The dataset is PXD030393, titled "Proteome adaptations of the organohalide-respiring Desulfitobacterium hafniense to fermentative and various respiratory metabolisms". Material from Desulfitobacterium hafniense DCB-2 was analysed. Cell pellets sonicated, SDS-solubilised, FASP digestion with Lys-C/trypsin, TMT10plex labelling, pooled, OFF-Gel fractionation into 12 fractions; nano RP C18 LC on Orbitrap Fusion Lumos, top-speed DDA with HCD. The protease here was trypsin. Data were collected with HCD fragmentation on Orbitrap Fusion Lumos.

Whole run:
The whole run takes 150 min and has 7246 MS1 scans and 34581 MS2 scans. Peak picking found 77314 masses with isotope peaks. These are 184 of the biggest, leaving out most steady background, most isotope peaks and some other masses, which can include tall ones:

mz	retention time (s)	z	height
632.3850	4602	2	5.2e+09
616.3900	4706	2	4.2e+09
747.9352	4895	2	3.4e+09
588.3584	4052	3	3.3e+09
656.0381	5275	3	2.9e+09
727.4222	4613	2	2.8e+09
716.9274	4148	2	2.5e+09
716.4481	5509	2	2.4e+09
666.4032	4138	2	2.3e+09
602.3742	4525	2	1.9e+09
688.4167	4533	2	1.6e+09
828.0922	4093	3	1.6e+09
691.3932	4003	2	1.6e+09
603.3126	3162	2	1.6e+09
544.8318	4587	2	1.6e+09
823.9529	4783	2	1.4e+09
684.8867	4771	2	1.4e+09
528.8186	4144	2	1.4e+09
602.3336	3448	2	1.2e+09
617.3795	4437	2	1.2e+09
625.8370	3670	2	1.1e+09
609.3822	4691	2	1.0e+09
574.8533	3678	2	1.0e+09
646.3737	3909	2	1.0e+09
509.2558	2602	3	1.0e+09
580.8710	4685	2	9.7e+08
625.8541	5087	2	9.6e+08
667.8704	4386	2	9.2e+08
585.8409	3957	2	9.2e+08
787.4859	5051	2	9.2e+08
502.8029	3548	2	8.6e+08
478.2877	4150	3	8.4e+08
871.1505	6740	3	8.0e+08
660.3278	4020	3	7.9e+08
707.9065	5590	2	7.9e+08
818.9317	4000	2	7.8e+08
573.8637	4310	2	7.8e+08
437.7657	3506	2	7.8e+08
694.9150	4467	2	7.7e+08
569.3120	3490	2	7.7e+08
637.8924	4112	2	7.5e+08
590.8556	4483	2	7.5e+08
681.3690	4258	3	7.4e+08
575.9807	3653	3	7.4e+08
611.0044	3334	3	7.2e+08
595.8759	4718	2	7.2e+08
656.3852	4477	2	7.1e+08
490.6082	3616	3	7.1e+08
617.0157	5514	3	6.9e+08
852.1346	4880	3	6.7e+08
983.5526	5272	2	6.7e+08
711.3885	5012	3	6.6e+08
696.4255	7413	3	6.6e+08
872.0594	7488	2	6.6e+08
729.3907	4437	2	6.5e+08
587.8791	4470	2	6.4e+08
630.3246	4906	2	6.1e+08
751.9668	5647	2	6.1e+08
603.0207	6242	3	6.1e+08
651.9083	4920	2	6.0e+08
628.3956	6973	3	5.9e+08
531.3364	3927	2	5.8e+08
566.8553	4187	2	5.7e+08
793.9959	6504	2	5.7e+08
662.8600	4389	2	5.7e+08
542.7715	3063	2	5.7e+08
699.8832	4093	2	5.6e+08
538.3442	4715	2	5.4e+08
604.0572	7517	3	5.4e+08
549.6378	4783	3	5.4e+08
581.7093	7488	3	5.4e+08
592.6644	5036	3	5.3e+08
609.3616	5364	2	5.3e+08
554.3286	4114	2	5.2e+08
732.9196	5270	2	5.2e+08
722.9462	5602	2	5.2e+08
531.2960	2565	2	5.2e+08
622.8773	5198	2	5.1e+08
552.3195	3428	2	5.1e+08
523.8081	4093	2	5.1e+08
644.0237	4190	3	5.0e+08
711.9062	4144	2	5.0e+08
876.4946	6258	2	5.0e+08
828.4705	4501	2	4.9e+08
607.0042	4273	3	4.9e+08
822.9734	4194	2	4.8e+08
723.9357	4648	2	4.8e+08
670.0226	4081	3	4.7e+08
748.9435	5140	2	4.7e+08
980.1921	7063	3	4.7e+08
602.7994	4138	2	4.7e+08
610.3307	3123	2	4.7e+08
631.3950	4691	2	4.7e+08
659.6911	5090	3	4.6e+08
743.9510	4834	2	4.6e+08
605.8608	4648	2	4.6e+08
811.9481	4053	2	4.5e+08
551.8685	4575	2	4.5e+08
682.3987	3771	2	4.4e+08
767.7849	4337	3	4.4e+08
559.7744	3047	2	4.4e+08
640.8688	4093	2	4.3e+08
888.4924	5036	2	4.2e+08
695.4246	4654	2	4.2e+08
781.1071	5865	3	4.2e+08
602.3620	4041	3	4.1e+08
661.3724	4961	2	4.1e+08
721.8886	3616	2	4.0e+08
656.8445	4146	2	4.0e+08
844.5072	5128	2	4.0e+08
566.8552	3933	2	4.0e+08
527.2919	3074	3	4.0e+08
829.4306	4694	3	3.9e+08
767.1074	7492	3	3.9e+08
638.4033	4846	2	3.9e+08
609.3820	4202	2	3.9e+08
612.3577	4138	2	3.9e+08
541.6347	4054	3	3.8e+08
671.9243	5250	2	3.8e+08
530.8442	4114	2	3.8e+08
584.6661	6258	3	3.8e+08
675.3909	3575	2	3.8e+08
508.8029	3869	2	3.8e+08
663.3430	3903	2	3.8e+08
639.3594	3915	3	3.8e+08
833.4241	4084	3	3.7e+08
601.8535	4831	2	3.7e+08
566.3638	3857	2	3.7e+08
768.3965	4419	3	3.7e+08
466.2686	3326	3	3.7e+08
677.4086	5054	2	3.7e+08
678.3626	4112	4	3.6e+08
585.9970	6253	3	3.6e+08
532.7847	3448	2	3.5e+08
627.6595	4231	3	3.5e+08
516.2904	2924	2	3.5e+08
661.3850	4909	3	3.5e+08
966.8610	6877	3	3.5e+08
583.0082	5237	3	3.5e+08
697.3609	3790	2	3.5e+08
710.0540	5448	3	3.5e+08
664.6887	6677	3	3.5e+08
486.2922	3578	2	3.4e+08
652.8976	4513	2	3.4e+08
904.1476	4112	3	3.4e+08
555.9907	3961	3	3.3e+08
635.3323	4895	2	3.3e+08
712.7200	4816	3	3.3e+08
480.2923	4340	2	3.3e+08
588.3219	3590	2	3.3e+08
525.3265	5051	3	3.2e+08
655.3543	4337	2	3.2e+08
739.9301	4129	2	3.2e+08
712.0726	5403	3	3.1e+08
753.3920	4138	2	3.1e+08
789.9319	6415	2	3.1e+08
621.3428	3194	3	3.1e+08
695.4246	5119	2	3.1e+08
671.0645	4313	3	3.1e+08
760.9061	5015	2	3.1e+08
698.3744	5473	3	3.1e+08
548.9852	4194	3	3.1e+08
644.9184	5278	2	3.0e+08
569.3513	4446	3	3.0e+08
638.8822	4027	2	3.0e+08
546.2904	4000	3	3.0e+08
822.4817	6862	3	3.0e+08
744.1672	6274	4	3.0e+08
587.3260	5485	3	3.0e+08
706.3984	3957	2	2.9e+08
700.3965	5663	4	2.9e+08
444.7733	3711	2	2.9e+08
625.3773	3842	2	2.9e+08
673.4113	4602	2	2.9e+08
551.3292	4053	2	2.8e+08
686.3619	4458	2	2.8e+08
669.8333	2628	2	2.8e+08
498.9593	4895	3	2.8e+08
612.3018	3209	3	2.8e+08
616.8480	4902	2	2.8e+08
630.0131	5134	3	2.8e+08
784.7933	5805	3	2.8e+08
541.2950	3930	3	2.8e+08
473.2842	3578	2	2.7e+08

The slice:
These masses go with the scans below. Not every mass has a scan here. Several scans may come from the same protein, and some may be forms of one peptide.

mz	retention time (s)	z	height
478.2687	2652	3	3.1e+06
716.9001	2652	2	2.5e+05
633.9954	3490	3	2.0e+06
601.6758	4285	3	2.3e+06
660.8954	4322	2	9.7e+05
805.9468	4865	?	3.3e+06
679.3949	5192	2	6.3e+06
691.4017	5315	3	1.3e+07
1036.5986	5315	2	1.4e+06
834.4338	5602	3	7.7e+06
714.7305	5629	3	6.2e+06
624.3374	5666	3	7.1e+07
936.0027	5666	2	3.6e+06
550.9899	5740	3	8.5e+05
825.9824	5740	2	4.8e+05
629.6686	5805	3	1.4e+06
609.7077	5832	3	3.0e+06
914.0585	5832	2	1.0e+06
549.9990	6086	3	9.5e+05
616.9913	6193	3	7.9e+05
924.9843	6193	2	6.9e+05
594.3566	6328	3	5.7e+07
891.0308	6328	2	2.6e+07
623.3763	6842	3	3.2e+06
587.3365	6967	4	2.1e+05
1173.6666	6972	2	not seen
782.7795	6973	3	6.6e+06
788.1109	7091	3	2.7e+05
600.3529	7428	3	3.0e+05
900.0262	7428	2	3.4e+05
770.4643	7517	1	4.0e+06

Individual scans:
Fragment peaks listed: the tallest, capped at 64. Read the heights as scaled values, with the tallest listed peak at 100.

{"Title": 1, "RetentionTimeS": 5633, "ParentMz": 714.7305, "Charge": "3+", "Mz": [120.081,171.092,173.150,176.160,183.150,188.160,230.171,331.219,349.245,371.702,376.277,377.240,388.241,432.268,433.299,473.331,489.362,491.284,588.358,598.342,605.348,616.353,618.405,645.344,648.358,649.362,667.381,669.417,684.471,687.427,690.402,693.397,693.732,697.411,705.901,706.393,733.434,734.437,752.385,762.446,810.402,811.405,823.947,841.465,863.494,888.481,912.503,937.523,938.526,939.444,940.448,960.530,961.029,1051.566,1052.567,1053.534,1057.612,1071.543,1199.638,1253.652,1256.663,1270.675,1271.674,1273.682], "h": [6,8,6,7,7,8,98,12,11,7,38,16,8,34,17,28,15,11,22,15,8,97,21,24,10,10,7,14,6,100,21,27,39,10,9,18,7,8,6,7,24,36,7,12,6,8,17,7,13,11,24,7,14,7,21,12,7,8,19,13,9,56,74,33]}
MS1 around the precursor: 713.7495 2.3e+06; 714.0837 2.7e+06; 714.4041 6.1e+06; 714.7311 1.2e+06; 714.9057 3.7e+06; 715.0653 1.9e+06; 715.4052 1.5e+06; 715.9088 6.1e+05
Marked peaks: 376.28 [y1 +K[TMT6plex]] | 433.30 [y2 +G] | 605.35 [y4 +GD] | 1057.61 [y8] | 648.36 [b8^2] | 752.39 [b4-CH4SO] | 693.40 [parent-CH4SO^3] | 120.08 [imm. F] | 230.17 [intact tag] | 693.73 [parent-CH4SO^3 iso1]
Best match: [TMT6plex]-M[Oxidation]EFYIRPIEIGDGK[TMT6plex]
Estimated confidence: 90%
Close rivals: n/a

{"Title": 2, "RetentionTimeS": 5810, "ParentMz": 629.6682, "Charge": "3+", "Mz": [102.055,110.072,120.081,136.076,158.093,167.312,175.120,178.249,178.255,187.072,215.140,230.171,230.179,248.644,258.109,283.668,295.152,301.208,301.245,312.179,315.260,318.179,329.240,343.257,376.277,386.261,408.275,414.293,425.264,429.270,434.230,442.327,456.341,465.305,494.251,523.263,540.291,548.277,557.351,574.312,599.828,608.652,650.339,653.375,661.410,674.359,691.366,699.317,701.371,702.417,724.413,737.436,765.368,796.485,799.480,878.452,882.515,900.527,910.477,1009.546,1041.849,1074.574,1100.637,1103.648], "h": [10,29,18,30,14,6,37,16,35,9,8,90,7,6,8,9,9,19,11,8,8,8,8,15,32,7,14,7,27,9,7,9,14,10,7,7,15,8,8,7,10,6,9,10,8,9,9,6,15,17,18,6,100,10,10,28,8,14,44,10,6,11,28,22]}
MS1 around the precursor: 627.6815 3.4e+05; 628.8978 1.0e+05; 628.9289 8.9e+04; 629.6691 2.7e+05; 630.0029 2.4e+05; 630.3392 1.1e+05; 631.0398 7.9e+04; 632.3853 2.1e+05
Marked peaks: 175.12 [y1 +R] | 312.18 [y2 +H] | 425.26 [y3 +I] | 540.29 [y4 +D] | 653.38 [y5 +I] | 724.41 [y6 +A] | 910.48 [y8 +GE] | 1009.55 [y9 +V] | 494.25 [b2 +[TMT6plex]-M[Dioxidation]T] | 650.34 [b4 +VG] | 765.37 [b5 +D] | 878.45 [b6 +I] | 158.09 [y1-NH3] | 295.15 [y2-NH3] | 523.26 [y4-NH3] | 258.11 [GEA internal] | 102.06 [imm. E] | 110.07 [imm. H] | 230.17 [intact tag]
Best match: [TMT6plex]-M[Dioxidation]TVGDIVGEAIDIHR
Estimated confidence: 90%
Close rivals: n/a

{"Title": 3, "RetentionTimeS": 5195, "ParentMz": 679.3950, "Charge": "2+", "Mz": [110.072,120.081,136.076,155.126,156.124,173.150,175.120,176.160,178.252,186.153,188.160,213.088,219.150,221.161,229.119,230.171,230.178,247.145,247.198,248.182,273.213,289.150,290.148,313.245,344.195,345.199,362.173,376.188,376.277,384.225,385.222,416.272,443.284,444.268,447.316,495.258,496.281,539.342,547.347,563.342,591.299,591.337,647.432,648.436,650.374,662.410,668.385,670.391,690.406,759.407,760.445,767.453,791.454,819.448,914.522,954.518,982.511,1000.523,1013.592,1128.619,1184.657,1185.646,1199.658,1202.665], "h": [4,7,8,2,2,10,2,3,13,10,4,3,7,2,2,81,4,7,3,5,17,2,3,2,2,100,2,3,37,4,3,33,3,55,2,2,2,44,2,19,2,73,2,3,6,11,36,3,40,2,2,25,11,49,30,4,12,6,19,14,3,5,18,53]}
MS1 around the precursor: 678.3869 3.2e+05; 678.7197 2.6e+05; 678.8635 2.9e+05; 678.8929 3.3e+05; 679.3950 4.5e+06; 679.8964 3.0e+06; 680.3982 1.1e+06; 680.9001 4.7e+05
Marked peaks: 376.28 [y1 +K[TMT6plex]] | 539.34 [y2 +Y] | 668.39 [y3 +E] | 767.45 [y4 +V] | 914.52 [y5 +F] | 1013.59 [y6 +V] | 345.20 [b1 +[TMT6plex]-D] | 444.27 [b2 +V] | 591.34 [b3 +F] | 690.41 [b4 +V] | 819.45 [b5 +E] | 982.51 [b6 +Y] | 650.37 [y3-H2O] | 416.27 [a2] | 563.34 [a3] | 662.41 [a4] | 791.45 [a5] | 954.52 [a6] | 670.39 [parent-H2O^2] | 219.15 [VF-CO internal] | 229.12 [VE internal] | 247.15 [VF internal] | 376.19 [FVE internal] | 120.08 [imm. F] | 136.08 [imm. Y] | 230.17 [intact tag]
Best match: [TMT6plex]-DVFVEYK[TMT6plex]
Estimated confidence: 99%
Close rivals: n/a

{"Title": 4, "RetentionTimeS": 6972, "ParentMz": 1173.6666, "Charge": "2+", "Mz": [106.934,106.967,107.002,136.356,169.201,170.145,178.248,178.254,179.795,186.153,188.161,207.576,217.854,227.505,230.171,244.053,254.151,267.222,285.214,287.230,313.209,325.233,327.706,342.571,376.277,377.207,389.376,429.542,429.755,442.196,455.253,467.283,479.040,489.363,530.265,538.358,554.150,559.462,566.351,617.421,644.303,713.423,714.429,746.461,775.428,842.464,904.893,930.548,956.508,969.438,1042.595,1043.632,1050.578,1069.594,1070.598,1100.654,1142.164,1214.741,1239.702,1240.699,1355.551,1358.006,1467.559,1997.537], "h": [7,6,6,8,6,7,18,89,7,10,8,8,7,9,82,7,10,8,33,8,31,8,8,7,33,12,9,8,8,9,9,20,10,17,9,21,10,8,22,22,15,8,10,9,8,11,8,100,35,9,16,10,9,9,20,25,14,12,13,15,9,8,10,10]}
Marked peaks: 376.28 [y1 +K[TMT6plex]] | 489.36 [y2 +L] | 617.42 [y3 +Q] | 746.46 [y4 +E] | 930.55 [y6 +PS] | 1043.63 [y7 +I] | 1100.65 [y8 +G] | 377.21 [b1 +[TMT6plex]-M[Oxidation]] | 467.28 [b3-CH4SO] | 566.35 [b4-CH4SO] | 713.42 [b5-CH4SO] | 842.46 [b6-CH4SO] | 956.51 [b7-CH4SO] | 1069.59 [b8-CH4SO] | 1239.70 [b10-CH4SO] | 254.15 [PGV internal] | 442.20 [PSEQ internal] | 530.27 [PGVFE internal] | 644.30 [PGVFEN internal] | 230.17 [intact tag] | 1240.70 [b10-CH4SO iso1]
Best match: [TMT6plex]-M[Oxidation]PGVFENILGIPSEQLK[TMT6plex]
Estimated confidence: 99%
Close rivals: n/a

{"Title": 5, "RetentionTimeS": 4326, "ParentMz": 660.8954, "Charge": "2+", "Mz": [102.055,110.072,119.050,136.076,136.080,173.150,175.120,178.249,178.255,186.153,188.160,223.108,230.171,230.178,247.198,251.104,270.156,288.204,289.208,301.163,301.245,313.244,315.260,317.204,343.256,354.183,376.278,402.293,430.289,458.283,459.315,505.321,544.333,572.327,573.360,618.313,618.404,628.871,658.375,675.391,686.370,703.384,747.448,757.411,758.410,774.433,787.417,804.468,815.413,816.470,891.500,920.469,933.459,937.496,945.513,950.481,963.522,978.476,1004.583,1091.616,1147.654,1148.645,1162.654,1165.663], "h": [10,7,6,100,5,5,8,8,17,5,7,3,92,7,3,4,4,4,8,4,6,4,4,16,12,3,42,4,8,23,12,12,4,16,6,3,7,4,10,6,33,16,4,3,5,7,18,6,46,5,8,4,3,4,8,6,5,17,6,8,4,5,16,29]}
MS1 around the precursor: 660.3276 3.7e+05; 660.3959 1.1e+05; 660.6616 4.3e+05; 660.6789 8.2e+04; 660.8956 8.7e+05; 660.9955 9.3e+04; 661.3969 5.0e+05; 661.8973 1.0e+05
Marked peaks: 376.28 [y1 +K[TMT6plex]] | 505.32 [y2 +E] | 618.40 [y3 +I] | 747.45 [y4 +E] | 804.47 [y5 +G] | 891.50 [y6 +S] | 1004.58 [y7 +L] | 317.20 [b1 +[TMT6plex]-S] | 430.29 [b2 +L] | 703.38 [b5 +SGE] | 816.47 [b6 +I] | 945.51 [b7 +E] | 289.21 [a1] | 402.29 [a2] | 675.39 [a5] | 102.06 [imm. E] | 230.17 [intact tag]
Best match: [TMT6plex]-SLSGEIEK[TMT6plex]
Estimated confidence: 99%
Close rivals: n/a

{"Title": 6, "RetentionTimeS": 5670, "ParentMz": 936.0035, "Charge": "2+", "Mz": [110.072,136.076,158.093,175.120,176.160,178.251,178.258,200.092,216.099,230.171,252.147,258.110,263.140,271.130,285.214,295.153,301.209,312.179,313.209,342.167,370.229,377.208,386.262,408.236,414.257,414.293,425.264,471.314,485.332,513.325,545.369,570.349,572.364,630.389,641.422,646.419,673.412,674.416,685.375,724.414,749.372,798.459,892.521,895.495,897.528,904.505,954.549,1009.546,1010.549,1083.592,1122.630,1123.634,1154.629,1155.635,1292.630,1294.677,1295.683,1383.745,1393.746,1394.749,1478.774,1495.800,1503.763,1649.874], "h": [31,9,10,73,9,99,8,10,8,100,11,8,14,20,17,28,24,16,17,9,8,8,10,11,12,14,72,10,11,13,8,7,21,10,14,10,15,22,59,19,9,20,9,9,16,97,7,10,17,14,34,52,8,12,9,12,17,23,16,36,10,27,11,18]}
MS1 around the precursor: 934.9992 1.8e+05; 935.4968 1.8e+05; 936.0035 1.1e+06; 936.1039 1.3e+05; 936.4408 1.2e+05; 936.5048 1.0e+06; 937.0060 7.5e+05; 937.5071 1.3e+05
Relative to scan 2, the neutral mass is about 15.99 Da lighter. Shared peaks include that scan's y1, y2, y3, y6 and y9. Moved by the same mass: scan 2's b5 to 749.37.
Marked peaks: 175.12 [y1 +R] | 312.18 [y2 +H] | 425.26 [y3 +I] | 724.41 [y6 +AID] | 1009.55 [y9 +VGE] | 1122.63 [y10 +I] | 1294.68 [y12 +GD] | 1393.75 [y13 +V] | 377.21 [b1 +[TMT6plex]-M[Oxidation]] | 749.37 [b5] | 158.09 [y1-NH3] | 295.15 [y2-NH3] | 408.24 [y3-NH3] | 414.26 [b2-CH4SO] | 513.33 [b3-CH4SO] | 570.35 [b4-CH4SO] | 685.38 [b5-CH4SO] | 798.46 [b6-CH4SO] | 897.53 [b7-CH4SO] | 954.55 [b8-CH4SO] | 1083.59 [b9-CH4SO] | 1154.63 [b10-CH4SO] | 258.11 [GEA internal] | 110.07 [imm. H] | 230.17 [intact tag] | 1155.64 [b10-CH4SO iso1] | 1295.68 [y12 iso1]
Best match: [TMT6plex]-M[Oxidation]TVGDIVGEAIDIHR
Estimated confidence: 99%
Close rivals: n/a

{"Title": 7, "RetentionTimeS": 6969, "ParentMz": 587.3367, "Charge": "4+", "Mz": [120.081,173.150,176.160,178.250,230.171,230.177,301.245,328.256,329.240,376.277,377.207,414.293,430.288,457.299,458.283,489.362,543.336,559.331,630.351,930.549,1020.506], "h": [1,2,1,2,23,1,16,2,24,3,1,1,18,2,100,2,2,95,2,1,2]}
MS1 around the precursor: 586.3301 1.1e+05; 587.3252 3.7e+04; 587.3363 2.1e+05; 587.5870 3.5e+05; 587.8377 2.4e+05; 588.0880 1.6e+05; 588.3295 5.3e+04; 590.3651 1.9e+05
The same neutral mass as scan 4, in a different charge state and at about the same time. The peaks in common include that scan's b1, y1, y2 and y6.
Marked peaks: 376.28 [y1 +K[TMT6plex]] | 489.36 [y2 +L] | 930.55 [y6] | 377.21 [b1 +[TMT6plex]-M[Oxidation]] | 630.35 [b4 +PGV] | 1020.51 [b7 +FEN] | 120.08 [imm. F] | 230.17 [intact tag]
Best match: [TMT6plex]-M[Oxidation]PGVFENILGIPSEQLK[TMT6plex]
Estimated confidence: 90%
Close rivals: n/a

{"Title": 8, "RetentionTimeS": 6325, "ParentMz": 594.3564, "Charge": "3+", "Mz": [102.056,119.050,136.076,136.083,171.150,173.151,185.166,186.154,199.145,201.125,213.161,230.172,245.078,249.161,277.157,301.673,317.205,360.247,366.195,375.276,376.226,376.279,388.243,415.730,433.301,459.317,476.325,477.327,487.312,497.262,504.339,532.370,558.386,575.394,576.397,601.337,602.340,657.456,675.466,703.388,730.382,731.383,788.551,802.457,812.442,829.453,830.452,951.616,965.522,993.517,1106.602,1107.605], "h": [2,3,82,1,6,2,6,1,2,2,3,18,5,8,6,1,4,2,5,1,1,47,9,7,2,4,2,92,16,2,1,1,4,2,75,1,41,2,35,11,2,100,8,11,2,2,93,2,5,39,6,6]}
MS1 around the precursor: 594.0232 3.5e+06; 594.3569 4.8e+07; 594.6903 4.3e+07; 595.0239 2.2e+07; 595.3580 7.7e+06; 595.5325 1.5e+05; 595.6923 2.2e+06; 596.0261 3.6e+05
Marked peaks: 376.28 [y1 +K[TMT6plex]] | 477.33 [y2 +T] | 576.40 [y3 +V] | 675.47 [y4 +V] | 788.55 [y5 +L] | 951.62 [y6 +Y] | 317.21 [b1 +[TMT6plex]-S] | 388.24 [b2 +A] | 487.31 [b3 +V] | 602.34 [b4 +D] | 731.38 [b5 +E] | 830.45 [b6 +V] | 993.52 [b7 +Y] | 1106.60 [b8 +L] | 558.39 [y3-H2O] | 657.46 [y4-H2O] | 812.44 [b6-H2O] | 360.25 [a2] | 459.32 [a3] | 703.39 [a5] | 802.46 [a6] | 965.52 [a7] | 171.15 [VV-CO internal] | 185.17 [LV-CO internal] | 199.15 [VV internal] | 201.13 [VT internal] | 213.16 [LV internal] | 245.08 [DE internal] | 249.16 [YL-CO internal] | 277.16 [YL internal] | 376.23 [VYL internal] | 102.06 [imm. E] | 136.08 [imm. Y] | 230.17 [intact tag] | 1107.61 [b8 iso1]
Best match: [TMT6plex]-SAVDEVYLVVTK[TMT6plex]
Estimated confidence: 99%
Close rivals: n/a

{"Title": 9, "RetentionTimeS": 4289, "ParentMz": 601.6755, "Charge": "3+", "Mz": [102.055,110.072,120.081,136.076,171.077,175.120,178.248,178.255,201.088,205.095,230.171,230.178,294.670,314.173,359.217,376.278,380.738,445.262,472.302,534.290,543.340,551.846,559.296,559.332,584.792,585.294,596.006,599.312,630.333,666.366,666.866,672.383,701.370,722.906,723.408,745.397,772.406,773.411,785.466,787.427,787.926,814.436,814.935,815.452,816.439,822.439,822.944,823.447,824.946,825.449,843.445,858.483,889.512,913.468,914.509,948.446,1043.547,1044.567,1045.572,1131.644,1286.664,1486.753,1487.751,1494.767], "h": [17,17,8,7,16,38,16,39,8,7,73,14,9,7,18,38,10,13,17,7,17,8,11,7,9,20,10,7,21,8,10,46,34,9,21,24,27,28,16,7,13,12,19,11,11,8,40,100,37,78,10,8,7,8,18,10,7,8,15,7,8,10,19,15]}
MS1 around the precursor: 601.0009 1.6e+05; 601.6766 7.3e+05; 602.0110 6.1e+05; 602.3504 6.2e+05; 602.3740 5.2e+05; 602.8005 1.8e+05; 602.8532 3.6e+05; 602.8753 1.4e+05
Marked peaks: 175.12 [y1 +R] | 380.74 [y4^2 +NK[TMT6plex]N] | 889.51 [y5 +E] | 445.26 [y5^2] | 1131.64 [y7 +LE] | 666.37 [y9^2 +AE] | 722.91 [y10^2 +L] | 359.22 [b1 +[TMT6plex]-E] | 472.30 [b2 +L] | 543.34 [b3 +A] | 672.38 [b4 +E] | 785.47 [b5 +L] | 914.51 [b6 +E] | 1043.55 [b7 +E] | 596.01 [parent-NH3^3] | 314.17 [LAE internal] | 102.06 [imm. E] | 230.17 [intact tag] | 666.87 [y9^2 iso1]
Best match: [TMT6plex]-ELAELEENK[TMT6plex]NR
Estimated confidence: 99%
Close rivals: n/a

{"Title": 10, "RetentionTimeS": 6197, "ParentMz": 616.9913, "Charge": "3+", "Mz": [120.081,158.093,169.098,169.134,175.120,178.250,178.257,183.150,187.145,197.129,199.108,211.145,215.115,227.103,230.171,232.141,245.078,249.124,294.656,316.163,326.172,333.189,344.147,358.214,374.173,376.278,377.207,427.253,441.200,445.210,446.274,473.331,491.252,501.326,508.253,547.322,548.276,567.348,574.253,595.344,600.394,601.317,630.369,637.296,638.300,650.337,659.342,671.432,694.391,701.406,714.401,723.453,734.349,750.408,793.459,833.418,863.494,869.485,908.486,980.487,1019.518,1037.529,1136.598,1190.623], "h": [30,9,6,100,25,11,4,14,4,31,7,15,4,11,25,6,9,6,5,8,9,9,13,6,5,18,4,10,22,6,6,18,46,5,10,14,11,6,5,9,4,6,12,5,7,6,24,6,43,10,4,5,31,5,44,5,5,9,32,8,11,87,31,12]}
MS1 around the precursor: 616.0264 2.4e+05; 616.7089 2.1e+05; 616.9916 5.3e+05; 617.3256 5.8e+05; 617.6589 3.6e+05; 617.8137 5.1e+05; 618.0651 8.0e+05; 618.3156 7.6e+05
Marked peaks: 175.12 [y1 +R] | 508.25 [y4 +FAD] | 637.30 [y5 +E] | 734.35 [y6 +P] | 833.42 [y7 +V] | 980.49 [y8 +F] | 1190.62 [y10 +PL] | 377.21 [b1 +[TMT6plex]-M[Oxidation]] | 491.25 [b2 +N] | 659.34 [b4 +PA] | 869.49 [b6 +PL] | 158.09 [y1-NH3] | 427.25 [b2-CH4SO] | 595.34 [b4-CH4SO] | 326.17 [VPE internal] | 358.21 [PLF internal] | 374.17 [PEF internal] | 445.21 [PEFA internal] | 120.08 [imm. F] | 230.17 [intact tag]
Best match: [TMT6plex]-M[Oxidation]NPAPLFVPEFADR
Estimated confidence: 99%
Close rivals: n/a

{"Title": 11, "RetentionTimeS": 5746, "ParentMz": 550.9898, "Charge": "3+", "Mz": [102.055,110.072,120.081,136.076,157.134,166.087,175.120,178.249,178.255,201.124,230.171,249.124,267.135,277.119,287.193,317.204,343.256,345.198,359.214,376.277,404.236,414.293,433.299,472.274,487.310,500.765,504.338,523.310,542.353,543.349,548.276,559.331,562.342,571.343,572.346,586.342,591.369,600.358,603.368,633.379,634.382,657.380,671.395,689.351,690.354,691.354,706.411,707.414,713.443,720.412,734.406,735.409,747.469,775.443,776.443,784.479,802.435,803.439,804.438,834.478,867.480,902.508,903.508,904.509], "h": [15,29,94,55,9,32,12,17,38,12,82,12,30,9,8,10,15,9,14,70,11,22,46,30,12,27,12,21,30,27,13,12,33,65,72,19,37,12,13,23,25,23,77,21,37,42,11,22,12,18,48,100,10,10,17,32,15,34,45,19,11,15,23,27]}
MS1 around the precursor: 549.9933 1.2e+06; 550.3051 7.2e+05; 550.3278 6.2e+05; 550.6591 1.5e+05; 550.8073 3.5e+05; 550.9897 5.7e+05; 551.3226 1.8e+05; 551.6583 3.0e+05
Marked peaks: 376.28 [y1 +K[TMT6plex]] | 504.34 [y2 +Q] | 591.37 [y3 +S] | 720.41 [y4 +E] | 867.48 [y5 +F] | 343.26 [b1 +[TMT6plex]-L] | 414.29 [b2 +A] | 542.35 [b3 +Q] | 671.40 [b4 +E] | 784.48 [b5 +L] | 487.31 [y2-NH3] | 102.06 [imm. E] | 120.08 [imm. F] | 230.17 [intact tag]
Best match: [TMT6plex]-LAQELFESQK[TMT6plex]
Estimated confidence: 99%
Close rivals: n/a
Another precursor seems to contribute: [TMT6plex]-EIC[Carbamidomethyl]GLVLAEGK[TMT6plex], 3+, precursor 549.66. Ions: 433.30 [y2] | 562.34 [y3] | 633.38 [y4] | 689.35 [b4] | 802.44 [b5]

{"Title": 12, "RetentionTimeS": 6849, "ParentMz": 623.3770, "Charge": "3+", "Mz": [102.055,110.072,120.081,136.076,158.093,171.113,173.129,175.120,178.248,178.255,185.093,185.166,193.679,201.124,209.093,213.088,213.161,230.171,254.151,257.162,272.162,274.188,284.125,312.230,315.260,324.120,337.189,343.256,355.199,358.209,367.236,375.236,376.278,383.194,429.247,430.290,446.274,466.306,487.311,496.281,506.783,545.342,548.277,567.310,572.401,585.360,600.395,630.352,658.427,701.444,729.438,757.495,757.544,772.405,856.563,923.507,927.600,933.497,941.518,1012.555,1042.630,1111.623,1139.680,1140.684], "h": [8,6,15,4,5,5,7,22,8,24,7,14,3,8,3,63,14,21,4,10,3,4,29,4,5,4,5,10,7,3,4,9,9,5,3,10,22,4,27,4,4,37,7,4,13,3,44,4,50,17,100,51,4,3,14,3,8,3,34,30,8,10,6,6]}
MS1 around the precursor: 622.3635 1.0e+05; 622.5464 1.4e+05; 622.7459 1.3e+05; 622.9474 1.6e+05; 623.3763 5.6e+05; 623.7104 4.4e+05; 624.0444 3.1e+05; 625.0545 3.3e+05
Marked peaks: 175.12 [y1 +R] | 274.19 [y2 +V] | 375.24 [y3 +T] | 446.27 [y4 +A] | 545.34 [y5 +V] | 658.43 [y6 +I] | 757.50 [y7 +V] | 856.56 [y8 +V] | 927.60 [y9 +A] | 1042.63 [y10 +D] | 1139.68 [y11 +P] | 343.26 [b1 +[TMT6plex]-L] | 430.29 [b2 +S] | 487.31 [b3 +G] | 600.40 [b4 +L] | 729.44 [b5 +E] | 941.52 [b7 +PD] | 1012.56 [b8 +A] | 1111.62 [b9 +V] | 158.09 [y1-NH3] | 257.16 [y2-NH3] | 358.21 [y3-NH3] | 429.25 [y4-NH3] | 923.51 [b7-H2O] | 315.26 [a1] | 572.40 [a4] | 701.44 [a5] | 171.11 [GL internal] | 173.13 [TV-CO internal] | 185.09 [PD-CO internal] | 185.17 [VI-CO internal] | 201.12 [TV internal] | 213.09 [PD internal] | 213.16 [VI internal] | 254.15 [VAT-H2O internal] | 272.16 [VAT internal] | 284.13 [PDA internal] | 312.23 [VVI internal] | 383.19 [PDAV internal] | 102.06 [imm. E] | 230.17 [intact tag] | 1140.68 [y11 iso1]
Best match: [TMT6plex]-LSGLEPDAVVIVATVR
Estimated confidence: 99%
Close rivals: n/a

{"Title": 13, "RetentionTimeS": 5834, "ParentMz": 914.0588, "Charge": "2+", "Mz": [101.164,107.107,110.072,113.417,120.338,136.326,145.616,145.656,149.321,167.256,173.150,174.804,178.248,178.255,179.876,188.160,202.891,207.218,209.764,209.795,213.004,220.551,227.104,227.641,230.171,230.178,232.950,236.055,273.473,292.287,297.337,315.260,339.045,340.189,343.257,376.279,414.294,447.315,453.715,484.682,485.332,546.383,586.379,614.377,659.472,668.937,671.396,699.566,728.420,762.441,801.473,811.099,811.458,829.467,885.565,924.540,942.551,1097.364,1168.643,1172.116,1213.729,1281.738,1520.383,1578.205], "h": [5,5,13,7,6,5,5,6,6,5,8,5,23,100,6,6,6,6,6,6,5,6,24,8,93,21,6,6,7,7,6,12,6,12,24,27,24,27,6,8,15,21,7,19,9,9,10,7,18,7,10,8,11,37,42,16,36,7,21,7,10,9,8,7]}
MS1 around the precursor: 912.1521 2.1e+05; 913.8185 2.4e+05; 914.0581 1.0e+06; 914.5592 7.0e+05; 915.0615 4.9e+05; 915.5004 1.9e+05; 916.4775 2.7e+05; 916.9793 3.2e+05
Marked peaks: 376.28 [y1 +K[TMT6plex]] | 447.32 [y2 +A] | 546.38 [y3 +V] | 659.47 [y4 +I] | 885.57 [y6 +PE] | 343.26 [b1 +[TMT6plex]-I] | 414.29 [b2 +A] | 485.33 [b3 +A] | 614.38 [b4 +E] | 671.40 [b5 +G] | 728.42 [b6 +G] | 829.47 [b7 +T] | 942.55 [b8 +L] | 1168.64 [b10 +PE] | 1281.74 [b11 +I] | 811.46 [b7-H2O] | 924.54 [b8-H2O] | 315.26 [a1] | 586.38 [a4] | 801.47 [a7] | 227.10 [PE internal] | 340.19 [LPE internal] | 230.17 [intact tag]
Best match: [TMT6plex]-IAAEGGTLPEIVAK[TMT6plex]
Estimated confidence: 99%
Close rivals: n/a

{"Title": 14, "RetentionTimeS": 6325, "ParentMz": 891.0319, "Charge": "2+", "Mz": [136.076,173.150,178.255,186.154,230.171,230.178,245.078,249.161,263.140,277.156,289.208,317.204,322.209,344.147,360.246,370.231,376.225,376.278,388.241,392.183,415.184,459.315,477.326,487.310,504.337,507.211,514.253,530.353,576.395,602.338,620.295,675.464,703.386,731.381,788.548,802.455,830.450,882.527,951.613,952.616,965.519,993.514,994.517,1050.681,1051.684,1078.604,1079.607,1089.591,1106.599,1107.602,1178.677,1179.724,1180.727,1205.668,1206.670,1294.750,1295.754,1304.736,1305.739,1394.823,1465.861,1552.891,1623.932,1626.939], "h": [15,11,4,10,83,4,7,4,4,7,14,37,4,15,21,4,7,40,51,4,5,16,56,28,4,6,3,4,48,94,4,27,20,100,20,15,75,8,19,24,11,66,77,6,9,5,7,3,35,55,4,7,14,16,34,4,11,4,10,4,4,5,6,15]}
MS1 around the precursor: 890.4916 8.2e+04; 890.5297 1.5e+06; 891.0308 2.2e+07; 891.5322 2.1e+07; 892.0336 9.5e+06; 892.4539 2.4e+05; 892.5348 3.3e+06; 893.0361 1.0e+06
Same neutral mass as scan 8, at another charge and at about the same time. The peaks in common include scan 8's b7, b8, y1, y2, y3, y4, y5 and y6.
Marked peaks: 376.28 [y1 +K[TMT6plex]] | 477.33 [y2 +T] | 576.40 [y3 +V] | 675.46 [y4 +V] | 788.55 [y5 +L] | 951.61 [y6 +Y] | 1050.68 [y7 +V] | 1179.72 [y8 +E] | 1294.75 [y9 +D] | 317.20 [b1 +[TMT6plex]-S] | 388.24 [b2 +A] | 487.31 [b3 +V] | 602.34 [b4 +D] | 731.38 [b5 +E] | 830.45 [b6 +V] | 993.51 [b7 +Y] | 1106.60 [b8 +L] | 1205.67 [b9 +V] | 1304.74 [b10 +V] | 370.23 [b2-H2O] | 289.21 [a1] | 360.25 [a2] | 459.32 [a3] | 703.39 [a5] | 802.46 [a6] | 965.52 [a7] | 1078.60 [a8] | 245.08 [DE internal] | 249.16 [YL-CO internal] | 263.14 [VY internal] | 277.16 [YL internal] | 344.15 [VDE internal] | 376.23 [VYL internal] | 392.18 [EVY internal] | 415.18 [AVDE internal] | 507.21 [DEVY internal] | 136.08 [imm. Y] | 230.17 [intact tag] | 994.52 [b7 iso1] | 1079.61 [a8 iso1]
Best match: [TMT6plex]-SAVDEVYLVVTK[TMT6plex]
Estimated confidence: 99%
Close rivals: n/a

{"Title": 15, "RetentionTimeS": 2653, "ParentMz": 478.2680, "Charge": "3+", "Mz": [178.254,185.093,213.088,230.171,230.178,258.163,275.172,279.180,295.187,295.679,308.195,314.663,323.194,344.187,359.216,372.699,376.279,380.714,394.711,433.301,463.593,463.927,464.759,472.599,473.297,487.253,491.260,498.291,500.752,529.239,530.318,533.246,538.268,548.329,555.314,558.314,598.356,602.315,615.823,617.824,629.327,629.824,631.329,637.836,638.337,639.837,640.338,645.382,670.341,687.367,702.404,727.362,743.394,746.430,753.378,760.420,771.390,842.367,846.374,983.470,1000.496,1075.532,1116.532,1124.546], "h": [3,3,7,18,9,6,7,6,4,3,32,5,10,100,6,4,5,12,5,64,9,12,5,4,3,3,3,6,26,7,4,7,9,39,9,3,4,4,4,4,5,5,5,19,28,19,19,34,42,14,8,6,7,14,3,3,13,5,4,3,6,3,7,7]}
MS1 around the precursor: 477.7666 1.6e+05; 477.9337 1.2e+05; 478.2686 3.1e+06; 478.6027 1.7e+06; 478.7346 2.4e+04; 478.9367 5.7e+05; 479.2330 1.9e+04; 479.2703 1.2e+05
Marked peaks: 376.28 [y1 +K[TMT6plex]] | 433.30 [y2 +G] | 548.33 [y3 +D] | 645.38 [y4 +P] | 323.19 [y4^2] | 746.43 [y5 +T] | 359.22 [b1 +[TMT6plex]-E] | 258.16 [b2^2 +R] | 687.37 [b4 +GD] | 344.19 [b4^2] | 394.71 [b5^2 +T] | 1000.50 [b7 +PD] | 500.75 [b7^2] | 530.32 [y3-H2O] | 498.29 [b2-NH3] | 555.31 [b3-NH3] | 670.34 [b4-NH3] | 771.39 [b5-NH3] | 983.47 [b7-NH3] | 185.09 [PD-CO internal] | 213.09 [PD internal] | 230.17 [intact tag]
Best match: [TMT6plex]-ERGDTPDGK[TMT6plex]
Estimated confidence: 99%
Close rivals: n/a

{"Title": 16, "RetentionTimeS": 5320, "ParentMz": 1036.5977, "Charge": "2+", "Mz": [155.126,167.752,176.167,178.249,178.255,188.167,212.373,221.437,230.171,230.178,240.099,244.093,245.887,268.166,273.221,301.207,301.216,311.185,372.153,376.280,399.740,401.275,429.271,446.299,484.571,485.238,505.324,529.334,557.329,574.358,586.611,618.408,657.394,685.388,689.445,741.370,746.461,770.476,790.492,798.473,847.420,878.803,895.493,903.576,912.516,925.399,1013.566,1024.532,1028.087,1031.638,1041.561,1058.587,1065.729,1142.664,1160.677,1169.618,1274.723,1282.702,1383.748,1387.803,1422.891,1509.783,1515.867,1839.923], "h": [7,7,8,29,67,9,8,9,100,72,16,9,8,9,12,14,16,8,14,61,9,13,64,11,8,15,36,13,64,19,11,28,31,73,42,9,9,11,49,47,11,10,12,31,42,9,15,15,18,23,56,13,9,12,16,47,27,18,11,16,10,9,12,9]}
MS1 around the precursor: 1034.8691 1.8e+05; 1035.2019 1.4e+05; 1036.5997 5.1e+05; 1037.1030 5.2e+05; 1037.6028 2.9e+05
Marked peaks: 376.28 [y1 +K[TMT6plex]] | 505.32 [y2 +E] | 618.41 [y3 +L] | 689.45 [y4 +A] | 790.49 [y5 +T] | 903.58 [y6 +L] | 1031.64 [y7 +Q] | 1160.68 [y8 +E] | 1274.72 [y9 +N] | 1387.80 [y10 +L] | 1515.87 [y11 +Q] | 301.21 [b1 +[TMT6plex]-A] | 429.27 [b2 +Q] | 557.33 [b3 +Q] | 685.39 [b4 +Q] | 798.47 [b5 +L] | 912.52 [b6 +N] | 1041.56 [b7 +E] | 1169.62 [b8 +Q] | 1282.70 [b9 +L] | 1383.75 [b10 +T] | 1142.66 [y8-H2O] | 895.49 [b6-NH3] | 1024.53 [b7-NH3] | 401.28 [a2] | 529.33 [a3] | 657.39 [a4] | 770.48 [a5] | 1013.57 [a7] | 1028.09 [parent-NH3^2] | 244.09 [NE internal] | 372.15 [NEQ internal] | 485.24 [QLNE internal] | 230.17 [intact tag]
Best match: [TMT6plex]-AQQQLNEQLTALEK[TMT6plex]
Estimated confidence: 99%
Close rivals: n/a

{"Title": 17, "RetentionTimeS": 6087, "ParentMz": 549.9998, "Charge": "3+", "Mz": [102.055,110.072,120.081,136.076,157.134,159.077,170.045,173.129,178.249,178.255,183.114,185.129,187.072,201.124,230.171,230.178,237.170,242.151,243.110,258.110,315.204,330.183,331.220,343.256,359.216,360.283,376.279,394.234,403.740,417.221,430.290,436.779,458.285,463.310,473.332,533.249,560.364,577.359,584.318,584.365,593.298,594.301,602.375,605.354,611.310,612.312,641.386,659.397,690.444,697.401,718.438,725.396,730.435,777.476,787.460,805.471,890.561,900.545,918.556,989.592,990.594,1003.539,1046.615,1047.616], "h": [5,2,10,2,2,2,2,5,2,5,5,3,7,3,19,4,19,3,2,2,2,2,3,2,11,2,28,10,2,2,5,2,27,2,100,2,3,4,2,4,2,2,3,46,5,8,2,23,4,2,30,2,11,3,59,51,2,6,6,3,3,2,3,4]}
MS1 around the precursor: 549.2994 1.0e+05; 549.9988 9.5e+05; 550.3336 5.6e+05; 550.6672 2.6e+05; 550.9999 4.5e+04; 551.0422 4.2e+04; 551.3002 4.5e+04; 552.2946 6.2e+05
Marked peaks: 376.28 [y1 +K[TMT6plex]] | 473.33 [y2 +P] | 237.17 [y2^2] | 602.38 [y3 +E] | 659.40 [y4 +G] | 730.44 [y5 +A] | 359.22 [b1 +[TMT6plex]-E] | 458.29 [b2 +V] | 605.35 [b3 +F] | 718.44 [b4 +L] | 805.47 [b5 +S] | 918.56 [b6 +L] | 989.59 [b7 +A] | 1046.62 [b8 +G] | 584.37 [y3-H2O] | 641.39 [y4-H2O] | 787.46 [b5-H2O] | 900.55 [b6-H2O] | 331.22 [a1] | 430.29 [a2] | 577.36 [a3] | 690.44 [a4] | 777.48 [a5] | 890.56 [a6] | 157.13 [LA-CO internal] | 159.08 [GE-CO internal] | 173.13 [LS-CO internal] | 183.11 [LS-H2O internal] | 185.13 [LA internal] | 187.07 [GE internal] | 201.12 [LS internal] | 242.15 [LAG internal] | 258.11 [AGE internal] | 102.06 [imm. E] | 120.08 [imm. F] | 230.17 [intact tag] | 990.59 [b7 iso1] | 1047.62 [b8 iso1]
Best match: [TMT6plex]-EVFLSLAGEPK[TMT6plex]
Estimated confidence: 99%
Close rivals: n/a

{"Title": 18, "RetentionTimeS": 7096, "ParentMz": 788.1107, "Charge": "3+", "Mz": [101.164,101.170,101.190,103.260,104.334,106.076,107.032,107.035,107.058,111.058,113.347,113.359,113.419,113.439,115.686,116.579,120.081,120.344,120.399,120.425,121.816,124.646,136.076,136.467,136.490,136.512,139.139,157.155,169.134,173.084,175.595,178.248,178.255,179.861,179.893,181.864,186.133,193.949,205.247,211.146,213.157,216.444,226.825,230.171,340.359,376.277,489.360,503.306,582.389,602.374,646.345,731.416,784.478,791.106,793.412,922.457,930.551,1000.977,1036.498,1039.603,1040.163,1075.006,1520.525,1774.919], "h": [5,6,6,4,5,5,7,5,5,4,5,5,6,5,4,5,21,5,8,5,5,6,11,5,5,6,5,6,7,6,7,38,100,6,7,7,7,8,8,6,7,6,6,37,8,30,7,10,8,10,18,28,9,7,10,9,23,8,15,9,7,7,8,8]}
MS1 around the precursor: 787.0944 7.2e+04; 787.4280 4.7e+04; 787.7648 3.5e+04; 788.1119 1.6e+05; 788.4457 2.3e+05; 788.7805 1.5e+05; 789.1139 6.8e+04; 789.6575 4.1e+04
Marked peaks: 376.28 [y1 +K[TMT6plex]] | 489.36 [y2 +L] | 930.55 [y6] | 646.35 [b4] | 793.41 [b5 +F] | 922.46 [b6 +E] | 1036.50 [b7 +N] | 120.08 [imm. F] | 230.17 [intact tag]
Best match: [TMT6plex]-M[Dioxidation]PGVFENILGIPSEQLK[TMT6plex]
Estimated confidence: 40%
Close rivals: n/a

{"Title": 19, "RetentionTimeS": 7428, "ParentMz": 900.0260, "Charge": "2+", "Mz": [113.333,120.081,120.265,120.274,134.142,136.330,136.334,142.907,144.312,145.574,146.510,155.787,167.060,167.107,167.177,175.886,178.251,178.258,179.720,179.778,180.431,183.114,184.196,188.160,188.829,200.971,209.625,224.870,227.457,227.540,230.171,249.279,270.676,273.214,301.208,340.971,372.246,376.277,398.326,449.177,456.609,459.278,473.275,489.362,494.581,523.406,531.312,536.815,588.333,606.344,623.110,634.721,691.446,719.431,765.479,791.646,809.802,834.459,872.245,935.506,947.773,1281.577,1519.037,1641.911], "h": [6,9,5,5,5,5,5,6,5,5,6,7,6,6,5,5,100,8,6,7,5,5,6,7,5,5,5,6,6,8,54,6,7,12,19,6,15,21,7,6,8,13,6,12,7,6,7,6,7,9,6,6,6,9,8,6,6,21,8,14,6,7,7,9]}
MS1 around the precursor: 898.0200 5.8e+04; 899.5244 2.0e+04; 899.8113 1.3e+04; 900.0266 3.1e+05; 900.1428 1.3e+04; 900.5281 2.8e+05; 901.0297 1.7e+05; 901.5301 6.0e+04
Marked peaks: 376.28 [y1 +K[TMT6plex]] | 489.36 [y2 +L] | 765.48 [y4 +FE] | 301.21 [b1 +[TMT6plex]-A] | 372.25 [b2 +A] | 459.28 [b3 +S] | 606.34 [b4 +F] | 719.43 [b5 +L] | 834.46 [b6 +D] | 935.51 [b7 +T] | 588.33 [b4-H2O] | 273.21 [a1] | 120.08 [imm. F] | 230.17 [intact tag]
Best match: [TMT6plex]-AASFLDTVFELK[TMT6plex]
Estimated confidence: 99%
Close rivals: n/a

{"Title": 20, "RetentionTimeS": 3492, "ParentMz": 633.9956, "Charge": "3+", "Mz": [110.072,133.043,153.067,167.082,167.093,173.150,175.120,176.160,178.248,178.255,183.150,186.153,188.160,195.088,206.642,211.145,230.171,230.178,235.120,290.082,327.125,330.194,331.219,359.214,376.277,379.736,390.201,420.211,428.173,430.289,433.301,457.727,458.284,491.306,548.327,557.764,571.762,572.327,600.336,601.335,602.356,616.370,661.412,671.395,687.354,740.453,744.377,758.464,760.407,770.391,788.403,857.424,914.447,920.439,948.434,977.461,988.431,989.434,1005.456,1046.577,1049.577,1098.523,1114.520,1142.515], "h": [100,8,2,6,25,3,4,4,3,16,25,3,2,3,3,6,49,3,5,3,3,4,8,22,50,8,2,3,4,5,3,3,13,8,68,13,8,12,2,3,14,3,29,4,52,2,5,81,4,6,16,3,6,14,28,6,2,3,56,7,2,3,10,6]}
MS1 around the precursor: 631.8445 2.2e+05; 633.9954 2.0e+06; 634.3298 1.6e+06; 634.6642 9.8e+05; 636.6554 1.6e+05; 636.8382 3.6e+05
Marked peaks: 376.28 [y1 +K[TMT6plex]] | 491.31 [y2 +D] | 548.33 [y3 +G] | 661.41 [y4 +I] | 758.46 [y5 +P] | 379.74 [y5^2] | 359.21 [b1 +[TMT6plex]-E] | 458.28 [b2 +V] | 572.33 [b3 +N] | 687.35 [b4 +D] | 788.40 [b5 +T] | 948.43 [b6 +C[Carbamidomethyl]] | 1005.46 [b7 +G] | 1142.52 [b8 +H] | 571.76 [b8^2] | 740.45 [y5-H2O] | 770.39 [b5-H2O] | 988.43 [b7-NH3] | 331.22 [a1] | 430.29 [a2] | 760.41 [a5] | 920.44 [a6] | 977.46 [a7] | 1114.52 [a8] | 167.09 [GH-CO internal] | 183.15 [PI-CO internal] | 195.09 [GH internal] | 211.15 [PI internal] | 235.12 [HP internal] | 110.07 [imm. H] | 133.04 [imm. C(cam)] | 230.17 [intact tag] | 989.43 [b7-NH3 iso1]
Best match: [TMT6plex]-EVNDTC[Carbamidomethyl]GHPIGDK[TMT6plex]
Estimated confidence: 99%
Close rivals: n/a

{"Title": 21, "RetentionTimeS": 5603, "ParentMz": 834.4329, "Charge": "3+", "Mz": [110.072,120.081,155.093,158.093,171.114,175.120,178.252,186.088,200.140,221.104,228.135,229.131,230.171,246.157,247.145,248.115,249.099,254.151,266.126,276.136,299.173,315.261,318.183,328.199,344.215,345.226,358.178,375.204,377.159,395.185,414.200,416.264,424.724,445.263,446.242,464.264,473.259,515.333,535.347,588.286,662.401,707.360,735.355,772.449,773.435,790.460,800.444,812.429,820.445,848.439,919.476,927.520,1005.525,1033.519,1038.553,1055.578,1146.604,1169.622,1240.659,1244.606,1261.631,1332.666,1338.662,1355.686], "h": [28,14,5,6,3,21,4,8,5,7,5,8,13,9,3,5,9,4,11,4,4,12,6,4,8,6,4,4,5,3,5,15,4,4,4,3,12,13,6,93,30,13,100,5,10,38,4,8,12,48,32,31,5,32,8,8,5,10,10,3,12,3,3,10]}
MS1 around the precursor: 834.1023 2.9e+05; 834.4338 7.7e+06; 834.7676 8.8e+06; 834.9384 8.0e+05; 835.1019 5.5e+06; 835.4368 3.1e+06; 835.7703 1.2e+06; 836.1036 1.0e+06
Marked peaks: 175.12 [y1 +R] | 246.16 [y2 +A] | 345.23 [y3 +V] | 416.26 [y4 +A] | 515.33 [y5 +V] | 662.40 [y6 +F] | 790.46 [y7 +Q] | 927.52 [y8 +H] | 464.26 [y8^2] | 1055.58 [y9 +Q] | 1169.62 [y10 +N] | 1240.66 [y11 +A] | 1355.69 [y12 +D] | 344.22 [b1 +[TMT6plex]-N] | 473.26 [b2 +E] | 588.29 [b3 +D] | 735.36 [b4 +F] | 848.44 [b5 +I] | 919.48 [b6 +A] | 1033.52 [b7 +N] | 1146.60 [b8 +L] | 1261.63 [b9 +D] | 1332.67 [b10 +A] | 158.09 [y1-NH3] | 229.13 [y2-NH3] | 328.20 [y3-NH3] | 773.44 [y7-NH3] | 1038.55 [y9-NH3] | 1338.66 [y12-NH3] | 1244.61 [b9-NH3] | 445.26 [a2] | 707.36 [a4] | 820.45 [a5] | 1005.53 [a7] | 171.11 [VA internal] | 186.09 [AN internal] | 200.14 [NL-CO internal] | 228.14 [NL internal] | 247.15 [FV internal] | 266.13 [QH internal] | 276.14 [QF internal] | 299.17 [IAN internal] | 318.18 [FVA internal] | 375.20 [QFV internal] | 414.20 [ANLD internal] | 446.24 [FIAN internal] | 110.07 [imm. H] | 120.08 [imm. F] | 230.17 [intact tag]
Best match: [TMT6plex]-NEDFIANLDANQHQFVAVAR
Estimated confidence: 99%
Close rivals: n/a

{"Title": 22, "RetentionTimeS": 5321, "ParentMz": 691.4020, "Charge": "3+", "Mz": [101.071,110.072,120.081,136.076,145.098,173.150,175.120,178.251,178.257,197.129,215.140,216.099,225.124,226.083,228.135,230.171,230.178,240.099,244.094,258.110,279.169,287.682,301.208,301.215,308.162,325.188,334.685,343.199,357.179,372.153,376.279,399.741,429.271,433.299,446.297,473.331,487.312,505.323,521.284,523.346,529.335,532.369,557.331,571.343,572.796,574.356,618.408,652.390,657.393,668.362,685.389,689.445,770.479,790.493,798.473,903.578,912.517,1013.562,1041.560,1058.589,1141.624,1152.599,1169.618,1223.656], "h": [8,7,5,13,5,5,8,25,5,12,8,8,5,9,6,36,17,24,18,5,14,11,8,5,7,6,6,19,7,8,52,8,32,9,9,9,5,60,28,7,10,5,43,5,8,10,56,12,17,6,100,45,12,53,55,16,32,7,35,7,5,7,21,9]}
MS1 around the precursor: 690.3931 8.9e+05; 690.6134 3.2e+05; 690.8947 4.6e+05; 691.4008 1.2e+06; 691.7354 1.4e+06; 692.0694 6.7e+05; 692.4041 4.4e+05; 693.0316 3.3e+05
Same neutral mass as scan 16, in a different charge state and at about the same time. Shared peaks include that scan's b7, b8, y1, y2, y3, y4, y5 and y6.
Marked peaks: 376.28 [y1 +K[TMT6plex]] | 505.32 [y2 +E] | 618.41 [y3 +L] | 689.45 [y4 +A] | 790.49 [y5 +T] | 903.58 [y6 +L] | 301.21 [b1 +[TMT6plex]-A] | 429.27 [b2 +Q] | 557.33 [b3 +Q] | 685.39 [b4 +Q] | 798.47 [b5 +L] | 912.52 [b6 +N] | 1041.56 [b7 +E] | 1169.62 [b8 +Q] | 487.31 [y2-H2O] | 668.36 [b4-NH3] | 1152.60 [b8-NH3] | 529.34 [a3] | 657.39 [a4] | 770.48 [a5] | 1013.56 [a7] | 1141.62 [a8] | 197.13 [LT-H2O internal] | 215.14 [LT internal] | 216.10 [NE-CO internal] | 226.08 [NE-H2O internal] | 228.14 [LN internal] | 240.10 [EQ-H2O internal] | 244.09 [NE internal] | 258.11 [EQ internal] | 325.19 [QLT-H2O internal] | 343.20 [QLT internal] | 357.18 [LNE internal] | 372.15 [NEQ internal] | 101.07 [imm. Q] | 230.17 [intact tag]
Best match: [TMT6plex]-AQQQLNEQLTALEK[TMT6plex]
Estimated confidence: 99%
Close rivals: n/a

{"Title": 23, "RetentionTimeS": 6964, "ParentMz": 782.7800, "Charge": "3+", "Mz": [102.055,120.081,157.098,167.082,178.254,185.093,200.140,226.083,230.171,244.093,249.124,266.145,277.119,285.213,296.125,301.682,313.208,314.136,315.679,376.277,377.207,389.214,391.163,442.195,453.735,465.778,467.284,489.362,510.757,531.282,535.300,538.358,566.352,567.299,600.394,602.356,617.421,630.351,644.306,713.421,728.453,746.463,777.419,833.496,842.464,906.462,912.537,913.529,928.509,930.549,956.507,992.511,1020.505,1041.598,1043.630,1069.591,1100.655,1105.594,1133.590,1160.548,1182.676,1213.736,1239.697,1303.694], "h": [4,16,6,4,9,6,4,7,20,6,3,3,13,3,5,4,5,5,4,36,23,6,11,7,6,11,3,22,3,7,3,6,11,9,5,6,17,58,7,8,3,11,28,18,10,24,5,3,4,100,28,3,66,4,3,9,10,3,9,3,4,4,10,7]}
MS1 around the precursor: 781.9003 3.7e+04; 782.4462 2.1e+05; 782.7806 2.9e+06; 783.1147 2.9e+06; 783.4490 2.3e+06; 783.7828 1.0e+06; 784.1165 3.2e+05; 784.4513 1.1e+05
Same neutral mass as scan 4, in a different charge state and at about the same time. The peaks in common include scan 4's b1, y1, y2, y3, y4, y6, y7 and y8.
Marked peaks: 376.28 [y1 +K[TMT6plex]] | 489.36 [y2 +L] | 617.42 [y3 +Q] | 746.46 [y4 +E] | 833.50 [y5 +S] | 930.55 [y6 +P] | 465.78 [y6^2] | 1043.63 [y7 +I] | 1100.66 [y8 +G] | 1213.74 [y9 +L] | 377.21 [b1 +[TMT6plex]-M[Oxidation]] | 531.28 [b3 +PG] | 630.35 [b4 +V] | 777.42 [b5 +F] | 906.46 [b6 +E] | 1020.51 [b7 +N] | 1133.59 [b8 +I] | 1303.69 [b10 +LG] | 600.39 [y3-NH3] | 728.45 [y4-H2O] | 912.54 [y6-H2O] | 913.53 [y6-NH3] | 467.28 [b3-CH4SO] | 566.35 [b4-CH4SO] | 713.42 [b5-CH4SO] | 842.46 [b6-CH4SO] | 956.51 [b7-CH4SO] | 1069.59 [b8-CH4SO] | 1182.68 [b9-CH4SO] | 1239.70 [b10-CH4SO] | 602.36 [a4] | 992.51 [a7] | 1105.59 [a8] | 157.10 [GV internal] | 167.08 [PS-H2O internal] | 185.09 [PS internal] | 226.08 [EN-H2O internal] | 244.09 [EN internal] | 249.12 [FE-CO internal] | 277.12 [FE internal] | 296.13 [PSE-H2O internal] | 314.14 [PSE internal] | 391.16 [FEN internal] | 442.20 [PSEQ internal] | 644.31 [PGVFEN internal] | 102.06 [imm. E] | 120.08 [imm. F] | 230.17 [intact tag]
Best match: [TMT6plex]-M[Oxidation]PGVFENILGIPSEQLK[TMT6plex]
Estimated confidence: 99%
Close rivals: n/a

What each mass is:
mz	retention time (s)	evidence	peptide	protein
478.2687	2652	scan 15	[TMT6plex]-ERGDTPDGK[TMT6plex]	a variant or close relative of fhs2
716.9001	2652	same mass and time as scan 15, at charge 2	[TMT6plex]-ERGDTPDGK[TMT6plex]	a variant or close relative of fhs2
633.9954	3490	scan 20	[TMT6plex]-EVNDTC[Carbamidomethyl]GHPIGDK[TMT6plex]	Diguanylate cyclase (B8FXR2)
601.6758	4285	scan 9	[TMT6plex]-ELAELEENK[TMT6plex]NR	YlqD protein (B8FVZ3)
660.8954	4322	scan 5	[TMT6plex]-SLSGEIEK[TMT6plex]	Cobyrinic acid ac-diamide synthase (B8FX99)
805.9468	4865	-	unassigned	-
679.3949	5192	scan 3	[TMT6plex]-DVFVEYK[TMT6plex]	Cobyrinic acid ac-diamide synthase (B8FX99)
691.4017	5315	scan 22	[TMT6plex]-AQQQLNEQLTALEK[TMT6plex]	YlqD protein (B8FVZ3)
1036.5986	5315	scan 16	[TMT6plex]-AQQQLNEQLTALEK[TMT6plex]	YlqD protein (B8FVZ3)
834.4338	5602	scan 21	[TMT6plex]-NEDFIANLDANQHQFVAVAR	GCN5-related N-acetyltransferase (B8G2B5)
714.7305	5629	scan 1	[TMT6plex]-M[Oxidation]EFYIRPIEIGDGK[TMT6plex]	GCN5-related N-acetyltransferase (B8G2B5)
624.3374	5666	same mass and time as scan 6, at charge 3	[TMT6plex]-M[Oxidation]TVGDIVGEAIDIHR	Oligopeptide/dipeptide ABC transporter, ATPase subunit (B8FZX9)
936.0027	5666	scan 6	[TMT6plex]-M[Oxidation]TVGDIVGEAIDIHR	Oligopeptide/dipeptide ABC transporter, ATPase subunit (B8FZX9)
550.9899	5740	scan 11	[TMT6plex]-LAQELFESQK[TMT6plex]	Diguanylate cyclase (B8FXR2)
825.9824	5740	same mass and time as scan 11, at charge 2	[TMT6plex]-LAQELFESQK[TMT6plex]	Diguanylate cyclase (B8FXR2)
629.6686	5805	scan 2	[TMT6plex]-M[Dioxidation]TVGDIVGEAIDIHR	Oligopeptide/dipeptide ABC transporter, ATPase subunit (B8FZX9)
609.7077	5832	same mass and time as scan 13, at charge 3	[TMT6plex]-IAAEGGTLPEIVAK[TMT6plex]	3-hydroxyacyl-CoA dehydrogenase NAD-binding (B8FWN5)
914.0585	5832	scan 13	[TMT6plex]-IAAEGGTLPEIVAK[TMT6plex]	3-hydroxyacyl-CoA dehydrogenase NAD-binding (B8FWN5)
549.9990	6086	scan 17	[TMT6plex]-EVFLSLAGEPK[TMT6plex]	3-hydroxyacyl-CoA dehydrogenase NAD-binding (B8FWN5)
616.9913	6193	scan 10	[TMT6plex]-M[Oxidation]NPAPLFVPEFADR	3-hydroxyacyl-CoA dehydrogenase NAD-binding (B8FWN5)
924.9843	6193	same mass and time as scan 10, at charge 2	[TMT6plex]-M[Oxidation]NPAPLFVPEFADR	3-hydroxyacyl-CoA dehydrogenase NAD-binding (B8FWN5)
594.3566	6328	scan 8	[TMT6plex]-SAVDEVYLVVTK[TMT6plex]	Cobyrinic acid ac-diamide synthase (B8FX99)
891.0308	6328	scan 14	[TMT6plex]-SAVDEVYLVVTK[TMT6plex]	Cobyrinic acid ac-diamide synthase (B8FX99)
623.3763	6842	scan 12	[TMT6plex]-LSGLEPDAVVIVATVR	fhs2
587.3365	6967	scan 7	[TMT6plex]-M[Oxidation]PGVFENILGIPSEQLK[TMT6plex]	GCN5-related N-acetyltransferase (B8G2B5)
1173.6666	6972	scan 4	[TMT6plex]-M[Oxidation]PGVFENILGIPSEQLK[TMT6plex]	GCN5-related N-acetyltransferase (B8G2B5)
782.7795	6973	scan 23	[TMT6plex]-M[Oxidation]PGVFENILGIPSEQLK[TMT6plex]	GCN5-related N-acetyltransferase (B8G2B5)
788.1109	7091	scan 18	[TMT6plex]-M[Dioxidation]PGVFENILGIPSEQLK[TMT6plex] (only a guess)	GCN5-related N-acetyltransferase (B8G2B5), if the peptide is right
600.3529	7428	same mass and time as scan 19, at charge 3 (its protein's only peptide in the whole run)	[TMT6plex]-AASFLDTVFELK[TMT6plex]	Metal dependent phosphohydrolase (B8FQU9) (rests on one peptide)
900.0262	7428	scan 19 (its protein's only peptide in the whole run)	[TMT6plex]-AASFLDTVFELK[TMT6plex]	Metal dependent phosphohydrolase (B8FQU9) (rests on one peptide)
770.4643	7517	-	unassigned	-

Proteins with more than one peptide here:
- Scans 1, 4, 7, 21 and 23: 3 peptides of GCN5-related N-acetyltransferase (Dhaf_1377, B8G2B5). These scans cover residues 1-14, 22-38 and 40-59 of its 175 residues. Scan 18 may belong here too.
- Scans 3, 5, 8 and 14: 3 peptides of Cobyrinic acid ac-diamide synthase (Dhaf_2794, B8FX99). These scans cover residues 78-84, 178-189 and 197-204 of its 251 residues.
- Scans 9, 16 and 22: 2 peptides of YlqD protein (Dhaf_0715, B8FVZ3). These scans cover residues 24-48 of its 136 residues.
- Scans 10, 13 and 17: 3 peptides of 3-hydroxyacyl-CoA dehydrogenase NAD-binding (Dhaf_4532, B8FWN5). These scans cover residues 70-83, 416-429 and 768-778 of its 795 residues.
- Scans 11 and 20: 2 peptides of Diguanylate cyclase (Dhaf_4666, B8FXR2). These scans cover residues 214-223 and 273-285 of its 407 residues.
- Scans 12 and 15: 2 peptides of Formate--tetrahydrofolate ligase 2 (fhs2, Q24ZZ8) or of its close relatives.